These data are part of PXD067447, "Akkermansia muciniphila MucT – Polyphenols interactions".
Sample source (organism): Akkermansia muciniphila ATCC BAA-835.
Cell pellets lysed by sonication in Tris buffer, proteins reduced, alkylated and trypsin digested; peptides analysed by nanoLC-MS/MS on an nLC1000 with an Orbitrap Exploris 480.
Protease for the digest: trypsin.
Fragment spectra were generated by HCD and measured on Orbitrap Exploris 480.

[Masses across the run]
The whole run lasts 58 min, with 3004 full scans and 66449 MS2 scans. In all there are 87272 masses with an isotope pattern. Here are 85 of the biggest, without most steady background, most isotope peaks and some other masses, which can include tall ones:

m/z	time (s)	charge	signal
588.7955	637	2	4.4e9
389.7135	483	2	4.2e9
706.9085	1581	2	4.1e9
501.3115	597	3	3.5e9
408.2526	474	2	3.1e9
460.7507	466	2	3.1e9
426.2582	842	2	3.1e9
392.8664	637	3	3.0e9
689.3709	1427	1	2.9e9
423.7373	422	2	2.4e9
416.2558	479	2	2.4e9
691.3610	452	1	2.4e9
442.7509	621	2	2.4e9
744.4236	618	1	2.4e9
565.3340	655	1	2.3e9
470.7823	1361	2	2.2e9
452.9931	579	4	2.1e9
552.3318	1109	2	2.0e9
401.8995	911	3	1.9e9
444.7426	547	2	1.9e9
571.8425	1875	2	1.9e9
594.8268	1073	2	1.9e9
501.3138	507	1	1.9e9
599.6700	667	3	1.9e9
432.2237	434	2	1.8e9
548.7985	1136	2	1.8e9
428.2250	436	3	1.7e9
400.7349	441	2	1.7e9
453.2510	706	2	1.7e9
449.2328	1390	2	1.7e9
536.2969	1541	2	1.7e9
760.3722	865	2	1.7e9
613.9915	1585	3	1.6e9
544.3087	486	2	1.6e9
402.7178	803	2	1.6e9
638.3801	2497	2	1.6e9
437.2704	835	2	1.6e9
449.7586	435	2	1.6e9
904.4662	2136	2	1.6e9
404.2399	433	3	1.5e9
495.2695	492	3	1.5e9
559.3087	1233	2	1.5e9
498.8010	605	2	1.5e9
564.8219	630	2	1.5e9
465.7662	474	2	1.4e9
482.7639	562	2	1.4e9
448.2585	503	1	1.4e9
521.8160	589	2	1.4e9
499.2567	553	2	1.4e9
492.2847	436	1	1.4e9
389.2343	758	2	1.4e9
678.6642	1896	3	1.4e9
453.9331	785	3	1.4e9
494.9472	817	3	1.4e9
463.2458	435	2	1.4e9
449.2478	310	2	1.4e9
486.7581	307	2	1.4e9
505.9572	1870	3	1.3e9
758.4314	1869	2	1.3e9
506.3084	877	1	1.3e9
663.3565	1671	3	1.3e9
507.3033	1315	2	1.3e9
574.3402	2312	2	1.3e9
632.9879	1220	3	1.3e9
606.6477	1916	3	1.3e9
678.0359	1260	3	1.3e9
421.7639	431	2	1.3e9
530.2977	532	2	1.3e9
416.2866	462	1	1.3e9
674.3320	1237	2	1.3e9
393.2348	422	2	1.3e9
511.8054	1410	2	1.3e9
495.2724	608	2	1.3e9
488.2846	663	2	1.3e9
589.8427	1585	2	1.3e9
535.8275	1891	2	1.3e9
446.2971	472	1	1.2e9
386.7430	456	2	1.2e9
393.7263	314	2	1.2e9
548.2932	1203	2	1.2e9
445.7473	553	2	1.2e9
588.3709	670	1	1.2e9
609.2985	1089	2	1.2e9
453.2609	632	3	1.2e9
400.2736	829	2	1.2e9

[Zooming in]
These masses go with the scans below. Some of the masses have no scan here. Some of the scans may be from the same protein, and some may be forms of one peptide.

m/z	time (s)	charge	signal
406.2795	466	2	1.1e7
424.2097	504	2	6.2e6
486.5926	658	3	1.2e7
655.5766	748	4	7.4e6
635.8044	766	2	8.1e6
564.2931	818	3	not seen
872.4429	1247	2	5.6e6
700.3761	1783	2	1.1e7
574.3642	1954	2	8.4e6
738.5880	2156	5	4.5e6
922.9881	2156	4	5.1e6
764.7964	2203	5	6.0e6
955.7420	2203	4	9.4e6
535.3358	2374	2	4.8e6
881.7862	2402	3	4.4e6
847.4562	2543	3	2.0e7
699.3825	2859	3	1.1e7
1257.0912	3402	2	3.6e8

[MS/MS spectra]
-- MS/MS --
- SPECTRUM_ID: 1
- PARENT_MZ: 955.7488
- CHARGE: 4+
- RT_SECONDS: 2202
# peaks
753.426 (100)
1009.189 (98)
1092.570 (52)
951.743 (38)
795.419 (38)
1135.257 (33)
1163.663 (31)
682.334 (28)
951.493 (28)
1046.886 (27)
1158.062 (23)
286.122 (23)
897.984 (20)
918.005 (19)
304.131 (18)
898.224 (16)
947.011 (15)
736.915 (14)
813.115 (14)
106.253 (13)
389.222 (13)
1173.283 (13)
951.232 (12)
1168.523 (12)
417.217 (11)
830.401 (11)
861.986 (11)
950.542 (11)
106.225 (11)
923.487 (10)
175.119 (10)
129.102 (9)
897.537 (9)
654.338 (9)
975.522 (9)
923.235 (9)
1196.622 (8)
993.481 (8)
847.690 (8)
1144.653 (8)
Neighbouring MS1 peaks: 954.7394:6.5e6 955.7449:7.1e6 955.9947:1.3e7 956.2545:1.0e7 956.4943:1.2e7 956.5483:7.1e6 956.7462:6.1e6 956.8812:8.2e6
Assigned peaks:
175.119	y1 +R
753.426	y13^2
918.005	y16^2 +LTD
975.522	y17^2 +D
1092.570	y19^2 +YA
1009.189	y26^3
1046.886	y27^3 +I
1135.257	y29^3 +QH
1196.622	y31^3 +AI
304.131	b3 +MTA
417.217	b4 +I
682.334	b6 +QH
795.419	b7 +I
993.481	b17^2
1158.062	b20^2 +LTD
286.122	b3-H2O
389.222	a4
654.338	a6
951.232	prec-H2O^4
951.493	prec-NH3^4
951.743	prec-NH3^4 13C
ID: MTAIQHIPERTPFNYADLTDYREGQITSLALVR, probability 0.90

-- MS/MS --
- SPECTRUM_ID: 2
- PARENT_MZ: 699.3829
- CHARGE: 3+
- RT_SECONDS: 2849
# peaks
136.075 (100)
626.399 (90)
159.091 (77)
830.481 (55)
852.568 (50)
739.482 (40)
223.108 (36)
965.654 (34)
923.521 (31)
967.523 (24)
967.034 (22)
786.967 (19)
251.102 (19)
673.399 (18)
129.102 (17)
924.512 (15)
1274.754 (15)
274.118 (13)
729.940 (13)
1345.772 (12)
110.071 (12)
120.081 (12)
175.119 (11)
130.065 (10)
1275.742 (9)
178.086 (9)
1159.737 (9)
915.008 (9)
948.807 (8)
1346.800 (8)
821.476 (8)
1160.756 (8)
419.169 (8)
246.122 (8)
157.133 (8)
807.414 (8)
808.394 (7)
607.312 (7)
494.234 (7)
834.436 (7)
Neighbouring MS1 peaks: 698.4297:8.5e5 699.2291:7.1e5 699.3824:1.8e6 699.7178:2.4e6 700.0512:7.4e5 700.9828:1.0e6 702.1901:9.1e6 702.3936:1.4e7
Assigned peaks:
175.119	y1 +R
626.399	y5
739.482	y6 +L
852.568	y7 +L
965.654	y8 +L
1159.737	y10 +GH
1274.754	y11 +D
673.399	y12^2 +A
729.940	y13^2 +L
786.967	y14^2 +N
830.481	y15^2 +S
923.521	y16^2 +W
967.034	y17^2 +S
251.102	b2 +YS
821.476	y15-H2O^2
915.008	y16-NH3^2
419.169	b3-H2O
223.108	a2
246.122	int. SW-CO
274.118	int. SW
110.071	H immonium
136.075	Y immonium
159.091	W immonium
ID: YSWSNLADGHLLLPLLQR, probability 0.99

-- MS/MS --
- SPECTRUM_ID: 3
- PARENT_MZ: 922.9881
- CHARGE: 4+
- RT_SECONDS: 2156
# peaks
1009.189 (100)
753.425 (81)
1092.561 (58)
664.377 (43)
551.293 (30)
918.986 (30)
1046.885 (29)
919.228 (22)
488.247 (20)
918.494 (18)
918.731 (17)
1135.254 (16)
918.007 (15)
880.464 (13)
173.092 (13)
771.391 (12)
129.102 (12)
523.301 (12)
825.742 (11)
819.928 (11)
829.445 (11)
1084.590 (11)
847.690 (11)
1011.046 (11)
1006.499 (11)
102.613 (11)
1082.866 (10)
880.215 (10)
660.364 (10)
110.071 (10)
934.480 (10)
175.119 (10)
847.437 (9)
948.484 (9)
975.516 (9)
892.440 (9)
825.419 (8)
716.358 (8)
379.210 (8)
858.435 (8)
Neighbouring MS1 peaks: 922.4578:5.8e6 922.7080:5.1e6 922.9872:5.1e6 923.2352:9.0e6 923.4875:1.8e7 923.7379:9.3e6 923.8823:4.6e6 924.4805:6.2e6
Compared with scan 1, the neutral mass is about 131.04 Da lighter. Recurring here: scan 1's y1, y13^2, y16^2, y17^2, y26^3, y27^3 and y29^3. Shifted by that mass: that scan's b3 to 173.092 (b2 here), b6 to 551.293 (b5 here), b7 to 664.377 (b6 here).
Assigned peaks:
175.119	y1 +R
753.425	y13^2
918.007	y16^2 +LTD
975.516	y17^2 +D
1011.046	y18^2 +A
1009.189	y26^3
1046.885	y27^3 +I
1135.254	y29^3 +QH
173.092	b2 +TA
551.293	b5 +IQH
664.377	b6 +I
523.301	a5
918.731	prec-NH3^4
379.210	int. IQH
110.071	H immonium
918.986	prec-NH3^4 13C
919.228	prec-NH3^4 13C2
ID: TAIQHIPERTPFNYADLTDYREGQITSLALVR, probability 0.90

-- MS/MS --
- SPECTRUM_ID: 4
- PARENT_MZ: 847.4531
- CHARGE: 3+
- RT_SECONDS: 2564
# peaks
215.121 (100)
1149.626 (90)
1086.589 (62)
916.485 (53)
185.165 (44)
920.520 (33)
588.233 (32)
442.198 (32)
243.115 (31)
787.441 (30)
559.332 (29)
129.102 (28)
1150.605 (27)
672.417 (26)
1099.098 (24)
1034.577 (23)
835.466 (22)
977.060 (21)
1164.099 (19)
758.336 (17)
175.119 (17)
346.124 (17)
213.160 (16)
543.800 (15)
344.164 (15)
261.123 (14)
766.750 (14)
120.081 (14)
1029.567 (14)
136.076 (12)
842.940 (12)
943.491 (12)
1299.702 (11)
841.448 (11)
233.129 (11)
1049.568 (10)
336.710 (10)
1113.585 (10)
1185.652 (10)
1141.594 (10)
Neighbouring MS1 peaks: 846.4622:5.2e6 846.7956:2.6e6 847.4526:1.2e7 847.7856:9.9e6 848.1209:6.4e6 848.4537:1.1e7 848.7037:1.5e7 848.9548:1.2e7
Assigned peaks: no ion series assigned
ID: unidentified

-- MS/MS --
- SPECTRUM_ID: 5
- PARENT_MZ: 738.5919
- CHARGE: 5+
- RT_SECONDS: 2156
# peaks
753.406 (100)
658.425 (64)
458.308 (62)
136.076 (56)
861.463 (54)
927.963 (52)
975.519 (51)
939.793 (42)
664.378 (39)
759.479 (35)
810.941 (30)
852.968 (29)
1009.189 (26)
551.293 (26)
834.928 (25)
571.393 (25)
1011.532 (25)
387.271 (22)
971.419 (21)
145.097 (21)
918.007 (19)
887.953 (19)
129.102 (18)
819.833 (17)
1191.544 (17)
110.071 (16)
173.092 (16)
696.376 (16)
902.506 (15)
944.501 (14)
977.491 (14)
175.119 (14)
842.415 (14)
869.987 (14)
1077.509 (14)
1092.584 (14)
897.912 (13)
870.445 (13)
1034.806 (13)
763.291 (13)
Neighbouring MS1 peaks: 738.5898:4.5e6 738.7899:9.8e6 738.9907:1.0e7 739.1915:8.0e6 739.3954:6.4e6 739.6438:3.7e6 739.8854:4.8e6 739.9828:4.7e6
Same neutral mass as scan 3, in a different charge state and at about the same time. Recurring here: scan 3's b2, b5, b6, y1, y16^2, y17^2 and y26^3.
Assigned peaks:
175.119	y1 +R
387.271	y3 +LV
458.308	y4 +A
571.393	y5 +L
658.425	y6 +S
759.479	y7 +T
810.941	y14^2
861.463	y15^2 +T
918.007	y16^2 +L
975.519	y17^2 +D
1009.189	y26^3
173.092	b2 +TA
551.293	b5 +IQH
664.378	b6 +I
696.376	b12^2
834.928	b14^2 +NY
870.445	b15^2 +A
927.963	b16^2 +D
939.793	b24^3
977.491	b25^3 +I
145.097	a2
110.071	H immonium
136.076	Y immonium
ID: TAIQHIPERTPFNYADLTDYREGQITSLALVR, probability 0.99

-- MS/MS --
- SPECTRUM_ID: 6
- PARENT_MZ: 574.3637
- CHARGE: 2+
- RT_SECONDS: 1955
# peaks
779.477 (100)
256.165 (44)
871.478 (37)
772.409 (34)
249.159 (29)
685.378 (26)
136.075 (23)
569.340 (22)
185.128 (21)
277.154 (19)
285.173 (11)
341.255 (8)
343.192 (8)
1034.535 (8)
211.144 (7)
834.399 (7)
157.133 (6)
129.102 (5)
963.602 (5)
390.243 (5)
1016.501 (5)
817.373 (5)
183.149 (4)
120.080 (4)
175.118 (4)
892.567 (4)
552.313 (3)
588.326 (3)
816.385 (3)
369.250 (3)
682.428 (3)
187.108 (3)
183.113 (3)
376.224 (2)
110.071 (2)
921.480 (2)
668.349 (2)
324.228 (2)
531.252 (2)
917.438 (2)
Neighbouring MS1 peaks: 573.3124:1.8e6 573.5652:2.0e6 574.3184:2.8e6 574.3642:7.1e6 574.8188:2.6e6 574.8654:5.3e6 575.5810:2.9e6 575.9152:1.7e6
Assigned peaks:
175.118	y1 +R
569.340	y5
285.173	y5^2
682.428	y6 +L
779.477	y7 +P
390.243	y7^2
892.567	y8 +L
963.602	y9 +A
185.128	b2 +LA
256.165	b3 +A
369.250	b4 +L
552.313	y5-NH3
157.133	a2
341.255	a4
183.149	int. LP-CO
211.144	int. LP
324.228	int. LPL
ID: LAALPLPPSIR, probability 0.99
Likely interfering peptide: LYVSPWLNR/2 at m/z 574.32, with b2 277.154, b3 376.224, y4 588.326, y5 685.378, y6 772.409, y7 871.478, y8 1034.535

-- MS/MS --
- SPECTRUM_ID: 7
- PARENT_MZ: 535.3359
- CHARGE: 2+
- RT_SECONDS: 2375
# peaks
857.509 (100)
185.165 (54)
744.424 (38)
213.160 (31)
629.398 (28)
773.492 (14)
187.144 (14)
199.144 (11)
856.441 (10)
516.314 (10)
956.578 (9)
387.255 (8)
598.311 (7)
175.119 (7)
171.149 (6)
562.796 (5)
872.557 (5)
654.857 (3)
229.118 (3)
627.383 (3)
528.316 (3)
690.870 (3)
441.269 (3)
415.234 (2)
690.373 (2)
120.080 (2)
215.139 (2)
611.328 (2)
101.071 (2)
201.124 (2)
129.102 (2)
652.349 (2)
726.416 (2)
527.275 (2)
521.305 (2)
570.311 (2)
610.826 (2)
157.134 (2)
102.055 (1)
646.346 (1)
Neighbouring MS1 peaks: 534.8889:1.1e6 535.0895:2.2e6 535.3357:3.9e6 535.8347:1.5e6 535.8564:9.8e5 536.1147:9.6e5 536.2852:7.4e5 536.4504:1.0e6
Assigned peaks:
175.119	y1 +R
516.314	y4 +EVL
629.398	y5 +L
744.424	y6 +D
857.509	y7 +L
956.578	y8 +V
213.160	b2 +LV
441.269	b4 +LD
726.416	y6-H2O
185.165	a2
201.124	int. LD-CO
229.118	int. LD
102.055	E immonium
ID: LVLDLEVLR, probability 0.99

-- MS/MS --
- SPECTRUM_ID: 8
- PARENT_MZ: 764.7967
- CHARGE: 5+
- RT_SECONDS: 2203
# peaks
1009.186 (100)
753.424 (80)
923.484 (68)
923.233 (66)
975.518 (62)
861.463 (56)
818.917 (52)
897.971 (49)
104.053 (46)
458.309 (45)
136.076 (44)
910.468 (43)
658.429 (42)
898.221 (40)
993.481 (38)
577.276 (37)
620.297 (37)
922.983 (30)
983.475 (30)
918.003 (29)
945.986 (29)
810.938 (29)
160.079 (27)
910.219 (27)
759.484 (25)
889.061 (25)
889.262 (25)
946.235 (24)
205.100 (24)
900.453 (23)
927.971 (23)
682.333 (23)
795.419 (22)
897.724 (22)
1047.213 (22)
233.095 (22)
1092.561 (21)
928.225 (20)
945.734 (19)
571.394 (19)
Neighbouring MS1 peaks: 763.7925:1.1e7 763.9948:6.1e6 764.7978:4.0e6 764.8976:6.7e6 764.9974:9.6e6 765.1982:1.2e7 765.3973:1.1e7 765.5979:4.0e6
Same neutral mass as scan 1, in a different charge state and at about the same time. The peaks in common include that scan's b6, b7, b17^2, y13^2, y16^2, y17^2, y19^2 and y26^3.
Assigned peaks:
458.309	y4
571.394	y5 +L
658.429	y6 +S
753.424	y13^2
810.938	y14^2 +D
861.463	y15^2 +T
918.003	y16^2 +L
975.518	y17^2 +D
1092.561	y19^2 +YA
1009.186	y26^3
233.095	b2 +MT
682.333	b6
795.419	b7 +I
818.917	b14^2
900.453	b15^2 +Y
993.481	b17^2 +AD
983.475	b25^3
205.100	a2
104.053	M immonium
136.076	Y immonium
ID: MTAIQHIPERTPFNYADLTDYREGQITSLALVR, probability 0.90

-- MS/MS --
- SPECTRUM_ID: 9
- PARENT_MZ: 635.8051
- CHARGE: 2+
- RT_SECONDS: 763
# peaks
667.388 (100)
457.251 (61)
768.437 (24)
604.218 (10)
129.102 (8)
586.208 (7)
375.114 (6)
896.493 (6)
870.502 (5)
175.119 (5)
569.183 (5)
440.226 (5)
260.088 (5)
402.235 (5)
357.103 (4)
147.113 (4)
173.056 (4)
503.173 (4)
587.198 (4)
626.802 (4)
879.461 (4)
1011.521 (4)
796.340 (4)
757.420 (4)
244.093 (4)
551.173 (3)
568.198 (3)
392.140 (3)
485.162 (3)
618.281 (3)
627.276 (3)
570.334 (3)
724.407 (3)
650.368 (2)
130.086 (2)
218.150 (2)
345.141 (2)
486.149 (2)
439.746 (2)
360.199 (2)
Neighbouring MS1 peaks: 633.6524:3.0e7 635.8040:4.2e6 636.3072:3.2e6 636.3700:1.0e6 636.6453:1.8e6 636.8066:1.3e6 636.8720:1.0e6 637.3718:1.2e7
Assigned peaks:
175.119	y1 +R
360.199	y3 +AN
457.251	y4 +P
570.334	y5 +I
667.388	y6 +P
768.437	y7 +T
896.493	y8 +Q
1011.521	y9 +D
173.056	b2 +DG
260.088	b3 +S
375.114	b4 +D
503.173	b5 +Q
604.218	b6 +T
440.226	y4-NH3
650.368	y6-NH3
879.461	y8-NH3
439.746	y8-H2O^2
357.103	b4-H2O
485.162	b5-H2O
486.149	b5-NH3
586.208	b6-H2O
587.198	b6-NH3
796.340	b8-H2O
626.802	prec-H2O^2
244.093	int. DQ
345.141	int. DQT
ID: DGSDQTPIPANR, probability 0.99

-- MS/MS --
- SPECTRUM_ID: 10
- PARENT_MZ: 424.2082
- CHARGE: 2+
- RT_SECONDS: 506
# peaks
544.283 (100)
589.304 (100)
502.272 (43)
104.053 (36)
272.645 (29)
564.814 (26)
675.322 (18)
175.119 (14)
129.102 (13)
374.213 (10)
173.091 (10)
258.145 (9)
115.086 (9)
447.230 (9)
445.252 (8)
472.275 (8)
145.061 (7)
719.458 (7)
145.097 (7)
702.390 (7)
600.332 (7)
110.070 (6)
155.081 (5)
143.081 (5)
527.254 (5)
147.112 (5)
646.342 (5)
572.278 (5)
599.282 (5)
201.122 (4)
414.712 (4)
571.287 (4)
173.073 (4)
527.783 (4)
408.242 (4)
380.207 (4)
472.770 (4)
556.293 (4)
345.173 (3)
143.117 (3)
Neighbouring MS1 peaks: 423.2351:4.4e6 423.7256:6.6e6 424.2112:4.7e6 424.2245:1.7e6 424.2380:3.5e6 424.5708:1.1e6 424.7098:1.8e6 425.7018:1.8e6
Assigned peaks:
175.119	y1 +R
447.230	y4 +GNT
544.283	y5 +P
272.645	y5^2
675.322	y6 +M
173.091	b2 +AT
527.254	y5-NH3
155.081	b2-H2O
145.097	a2
104.053	M immonium
ID: ATMPGNTR, probability 0.98
Likely interfering peptide: SGLSGAAQR/2 at m/z 423.73, with b2 145.061, b3 258.145, y3 374.213, y4 445.252, y5 502.272, y6 589.304, y7 702.390

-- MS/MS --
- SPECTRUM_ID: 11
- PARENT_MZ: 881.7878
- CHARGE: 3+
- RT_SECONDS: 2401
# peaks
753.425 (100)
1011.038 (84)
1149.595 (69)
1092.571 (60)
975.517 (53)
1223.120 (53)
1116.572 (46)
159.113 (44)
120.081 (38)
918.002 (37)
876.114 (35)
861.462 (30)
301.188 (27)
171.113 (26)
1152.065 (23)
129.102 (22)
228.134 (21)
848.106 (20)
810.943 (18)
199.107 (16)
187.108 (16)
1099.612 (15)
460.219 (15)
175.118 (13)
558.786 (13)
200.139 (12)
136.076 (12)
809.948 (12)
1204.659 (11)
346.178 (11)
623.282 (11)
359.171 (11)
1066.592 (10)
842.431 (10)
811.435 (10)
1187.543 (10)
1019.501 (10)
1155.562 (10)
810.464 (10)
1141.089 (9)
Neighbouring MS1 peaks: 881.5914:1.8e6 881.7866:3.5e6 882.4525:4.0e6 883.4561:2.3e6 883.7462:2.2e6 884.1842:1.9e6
Relative to scan 5, the neutral mass is about 1045.58 Da lighter. Recurring here: scan 5's y1, y14^2, y15^2, y16^2 and y17^2.
Assigned peaks:
175.118	y1 +R
753.425	y13^2
810.943	y14^2 +D
861.462	y15^2 +T
918.002	y16^2 +L
975.517	y17^2 +D
1011.038	y18^2 +A
1092.571	y19^2 +Y
1149.595	y20^2 +N
1223.120	y21^2 +F
848.106	y22^3 +P
199.107	b2 +TP
346.178	b3 +F
460.219	b4 +N
623.282	b5 +Y
1141.089	y20-NH3^2
171.113	a2
876.114	prec-NH3^3
359.171	int. PFN
120.081	F immonium
136.076	Y immonium
ID: TPFNYADLTDYREGQITSLALVR, probability 0.90

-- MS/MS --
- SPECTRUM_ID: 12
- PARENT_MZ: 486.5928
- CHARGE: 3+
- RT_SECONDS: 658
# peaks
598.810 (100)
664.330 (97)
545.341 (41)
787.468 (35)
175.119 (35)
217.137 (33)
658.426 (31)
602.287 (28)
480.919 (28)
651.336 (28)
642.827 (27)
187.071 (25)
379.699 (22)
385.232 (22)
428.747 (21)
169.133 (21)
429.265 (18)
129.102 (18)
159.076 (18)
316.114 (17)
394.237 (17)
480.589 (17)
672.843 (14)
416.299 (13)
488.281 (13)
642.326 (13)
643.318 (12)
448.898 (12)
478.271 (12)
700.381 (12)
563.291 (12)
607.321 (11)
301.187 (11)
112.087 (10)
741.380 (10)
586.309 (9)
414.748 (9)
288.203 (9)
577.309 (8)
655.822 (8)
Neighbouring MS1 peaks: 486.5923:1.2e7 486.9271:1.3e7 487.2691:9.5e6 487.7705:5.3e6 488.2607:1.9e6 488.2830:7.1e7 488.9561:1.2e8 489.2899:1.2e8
Assigned peaks:
175.119	y1 +R
602.287	y5
379.699	y6^2 +R
607.321	y10^2
672.843	y11^2 +M
448.898	y11^3
700.381	b6
428.747	b7^2 +R
642.326	b11^2
563.291	y9-NH3^2
598.810	y10-NH3^2
664.330	y11-NH3^2
217.137	a2
480.589	prec-H2O^3
480.919	prec-NH3^3
112.087	R-NH3 immonium
ID: IMALRDRPESNR, probability 0.90

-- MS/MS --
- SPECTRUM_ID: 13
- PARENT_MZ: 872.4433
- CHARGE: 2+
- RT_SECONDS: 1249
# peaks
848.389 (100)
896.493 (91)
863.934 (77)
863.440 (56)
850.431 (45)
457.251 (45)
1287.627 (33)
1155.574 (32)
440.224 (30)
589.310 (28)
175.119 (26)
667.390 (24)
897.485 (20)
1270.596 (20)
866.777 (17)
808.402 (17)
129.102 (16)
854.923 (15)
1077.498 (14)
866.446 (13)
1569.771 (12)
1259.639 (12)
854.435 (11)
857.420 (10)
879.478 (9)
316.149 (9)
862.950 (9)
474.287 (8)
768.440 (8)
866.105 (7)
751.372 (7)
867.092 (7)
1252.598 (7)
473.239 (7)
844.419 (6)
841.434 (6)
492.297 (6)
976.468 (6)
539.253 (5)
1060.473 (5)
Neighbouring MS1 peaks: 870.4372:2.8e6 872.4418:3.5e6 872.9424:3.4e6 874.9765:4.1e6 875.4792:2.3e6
Relative to scan 9, this peptide measures about 473.28 Da heavier. Recurring here: that scan's y1, y4, y6, y7 and y8. Moved by the same mass: that scan's b4 to 848.389 (b8 here), b6 to 1077.498 (b10 here).
Assigned peaks:
175.119	y1 +R
457.251	y4 +PAN
667.390	y6 +PI
768.440	y7 +T
896.493	y8 +Q
1155.574	y11 +GSD
1270.596	y12 +D
474.287	b4
589.310	b5 +D
848.389	b8 +GSD
1077.498	b10 +QT
539.253	b10^2
1287.627	b12 +PI
1569.771	b15 +PAN
440.224	y4-NH3
879.478	y8-NH3
1252.598	y12-H2O
1060.473	b10-NH3
1259.639	a12
863.440	prec-H2O^2
863.934	prec-NH3^2
ID: GFLRDGSDQTPIPANR, probability 0.90

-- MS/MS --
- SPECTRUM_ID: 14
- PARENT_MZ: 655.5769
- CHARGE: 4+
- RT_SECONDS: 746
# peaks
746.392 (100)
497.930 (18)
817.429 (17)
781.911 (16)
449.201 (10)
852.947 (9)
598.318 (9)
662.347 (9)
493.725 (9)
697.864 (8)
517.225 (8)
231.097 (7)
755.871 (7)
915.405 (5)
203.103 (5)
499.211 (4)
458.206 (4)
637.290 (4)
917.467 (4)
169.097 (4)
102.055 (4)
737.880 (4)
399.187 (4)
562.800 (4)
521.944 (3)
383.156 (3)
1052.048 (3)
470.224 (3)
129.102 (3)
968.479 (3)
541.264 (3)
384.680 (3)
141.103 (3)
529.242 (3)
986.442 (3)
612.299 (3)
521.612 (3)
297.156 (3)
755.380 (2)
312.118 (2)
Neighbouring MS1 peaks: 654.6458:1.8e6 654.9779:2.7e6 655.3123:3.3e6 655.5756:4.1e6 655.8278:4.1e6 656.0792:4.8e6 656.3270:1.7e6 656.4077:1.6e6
Assigned peaks:
203.103	y2 +PS
231.097	b2 +TE
781.911	b13^2
521.612	b13^3
102.055	E immonium
521.944	b13^3 13C
ID: TEAWRSGVRHERPSHARQSSTPS, probability 0.60

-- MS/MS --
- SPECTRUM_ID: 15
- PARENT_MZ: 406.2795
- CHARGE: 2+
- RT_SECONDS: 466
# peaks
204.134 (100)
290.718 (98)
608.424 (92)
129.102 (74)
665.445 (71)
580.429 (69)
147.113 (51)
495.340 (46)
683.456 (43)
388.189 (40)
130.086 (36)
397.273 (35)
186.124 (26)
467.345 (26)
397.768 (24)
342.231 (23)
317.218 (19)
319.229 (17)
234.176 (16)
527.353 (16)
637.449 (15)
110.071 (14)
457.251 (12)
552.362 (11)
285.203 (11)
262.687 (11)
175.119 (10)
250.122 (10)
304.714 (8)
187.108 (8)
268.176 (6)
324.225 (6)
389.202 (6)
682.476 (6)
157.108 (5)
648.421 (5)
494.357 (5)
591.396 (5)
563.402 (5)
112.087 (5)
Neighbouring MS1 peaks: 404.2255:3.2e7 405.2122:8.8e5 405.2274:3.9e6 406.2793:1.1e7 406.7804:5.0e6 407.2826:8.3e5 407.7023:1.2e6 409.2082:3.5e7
Assigned peaks:
147.113	y1 +K
204.134	y2 +G
317.218	y3 +L
527.353	y5 +PL
285.203	b2 +RK
495.340	b4 +PL
608.424	b5 +L
304.714	b5^2
665.445	b6 +G
129.102	y1-H2O
130.086	y1-NH3
186.124	y2-H2O
187.108	y2-NH3
268.176	b2-NH3
591.396	b5-NH3
648.421	b6-NH3
324.225	b6-H2O^2
467.345	a4
580.429	a5
637.449	a6
397.273	prec-H2O^2
397.768	prec-NH3^2
112.087	R-NH3 immonium
ID: RKPLLGK, probability 0.98

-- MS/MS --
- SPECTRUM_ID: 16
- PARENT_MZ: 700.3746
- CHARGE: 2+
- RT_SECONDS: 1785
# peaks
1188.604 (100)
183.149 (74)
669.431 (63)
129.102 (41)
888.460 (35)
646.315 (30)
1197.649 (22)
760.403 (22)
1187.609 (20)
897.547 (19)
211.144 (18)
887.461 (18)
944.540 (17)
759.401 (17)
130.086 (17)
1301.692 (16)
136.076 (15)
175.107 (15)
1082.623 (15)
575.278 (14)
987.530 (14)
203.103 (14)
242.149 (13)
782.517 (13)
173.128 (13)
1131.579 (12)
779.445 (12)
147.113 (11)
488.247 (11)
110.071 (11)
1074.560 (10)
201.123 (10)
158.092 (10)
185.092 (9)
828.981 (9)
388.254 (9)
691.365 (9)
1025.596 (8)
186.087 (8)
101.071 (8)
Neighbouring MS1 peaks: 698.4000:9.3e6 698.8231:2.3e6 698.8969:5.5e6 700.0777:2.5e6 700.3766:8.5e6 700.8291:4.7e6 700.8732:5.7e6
Assigned peaks:
147.113	y1 +K
388.254	y3 +LQ
669.431	y6 +PAL
782.517	y7 +I
897.547	y8 +D
1025.596	y10 +GA
1082.623	y11 +G
1197.649	y12 +D
203.103	b2 +TT
129.102	y1-H2O
130.086	y1-NH3
185.092	b2-H2O
175.107	a2
691.365	prec-H2O^2
186.087	int. GGA
101.071	Q immonium
ID: TTDGGADIPALLQK, probability 0.99

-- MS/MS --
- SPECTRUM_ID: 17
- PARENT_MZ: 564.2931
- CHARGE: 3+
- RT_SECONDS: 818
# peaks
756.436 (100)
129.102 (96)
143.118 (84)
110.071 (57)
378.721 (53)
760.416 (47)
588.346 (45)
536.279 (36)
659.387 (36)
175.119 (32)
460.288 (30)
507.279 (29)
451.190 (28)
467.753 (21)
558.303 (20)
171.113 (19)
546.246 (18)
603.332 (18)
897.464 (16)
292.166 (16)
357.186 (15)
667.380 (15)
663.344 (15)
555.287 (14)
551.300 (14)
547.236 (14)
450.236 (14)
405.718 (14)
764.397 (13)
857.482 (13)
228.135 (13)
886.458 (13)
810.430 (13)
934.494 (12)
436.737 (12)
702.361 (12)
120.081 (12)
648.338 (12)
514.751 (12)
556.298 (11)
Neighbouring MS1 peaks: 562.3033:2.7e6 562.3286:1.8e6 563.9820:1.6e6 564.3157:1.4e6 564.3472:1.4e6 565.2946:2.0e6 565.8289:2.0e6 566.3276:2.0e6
Assigned peaks: no ion series assigned
ID: not identified

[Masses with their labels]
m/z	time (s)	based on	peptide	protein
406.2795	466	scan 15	RKPLLGK	Conserved hypothetical membrane protein (B2ULT5)
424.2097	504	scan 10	ATMPGNTR	Conserved hypothetical membrane protein (B2ULT5)
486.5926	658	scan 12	IMALRDRPESNR	Conserved hypothetical membrane protein (B2ULT5)
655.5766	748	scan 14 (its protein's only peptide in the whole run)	TEAWRSGVRHERPSHARQSSTPS (uncertain)	BPL/LPL catalytic domain-containing protein (A0A2N8HCY6), if the peptide is right (rests on one peptide)
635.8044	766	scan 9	DGSDQTPIPANR	Conserved hypothetical membrane protein (B2ULT5)
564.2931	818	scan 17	unlabelled	-
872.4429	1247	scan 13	GFLRDGSDQTPIPANR	Conserved hypothetical membrane protein (B2ULT5)
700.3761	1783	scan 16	TTDGGADIPALLQK	Conserved hypothetical membrane protein (B2ULT5)
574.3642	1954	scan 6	LAALPLPPSIR	Conserved hypothetical membrane protein (B2ULT5)
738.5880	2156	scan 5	TAIQHIPERTPFNYADLTDYREGQITSLALVR	Cupin 2 conserved barrel domain protein (B2UQL1)
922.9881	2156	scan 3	TAIQHIPERTPFNYADLTDYREGQITSLALVR	Cupin 2 conserved barrel domain protein (B2UQL1)
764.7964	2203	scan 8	MTAIQHIPERTPFNYADLTDYREGQITSLALVR	Cupin 2 conserved barrel domain protein (B2UQL1)
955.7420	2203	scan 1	MTAIQHIPERTPFNYADLTDYREGQITSLALVR	Cupin 2 conserved barrel domain protein (B2UQL1)
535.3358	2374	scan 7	LVLDLEVLR	Conserved hypothetical membrane protein (B2ULT5)
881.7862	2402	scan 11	TPFNYADLTDYREGQITSLALVR	Cupin 2 conserved barrel domain protein (B2UQL1)
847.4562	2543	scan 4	unlabelled	-
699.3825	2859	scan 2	YSWSNLADGHLLLPLLQR	Conserved hypothetical membrane protein (B2ULT5)
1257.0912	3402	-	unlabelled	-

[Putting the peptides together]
- Scans 1, 3, 5, 8 and 11: 3 peptides of Cupin 2 conserved barrel domain protein (Amuc_0914, B2UQL1). These scans cover residues 1-33 of its 112 residues.
- Scans 2, 6, 7, 9, 10, 12, 13, 15 and 16: 9 peptides of Conserved hypothetical membrane protein (Amuc_0135, B2ULT5). These scans cover residues 159-172, 212-234, 248-256, 360-367, 446-461, 467-473 and 506-523 of its 660 residues.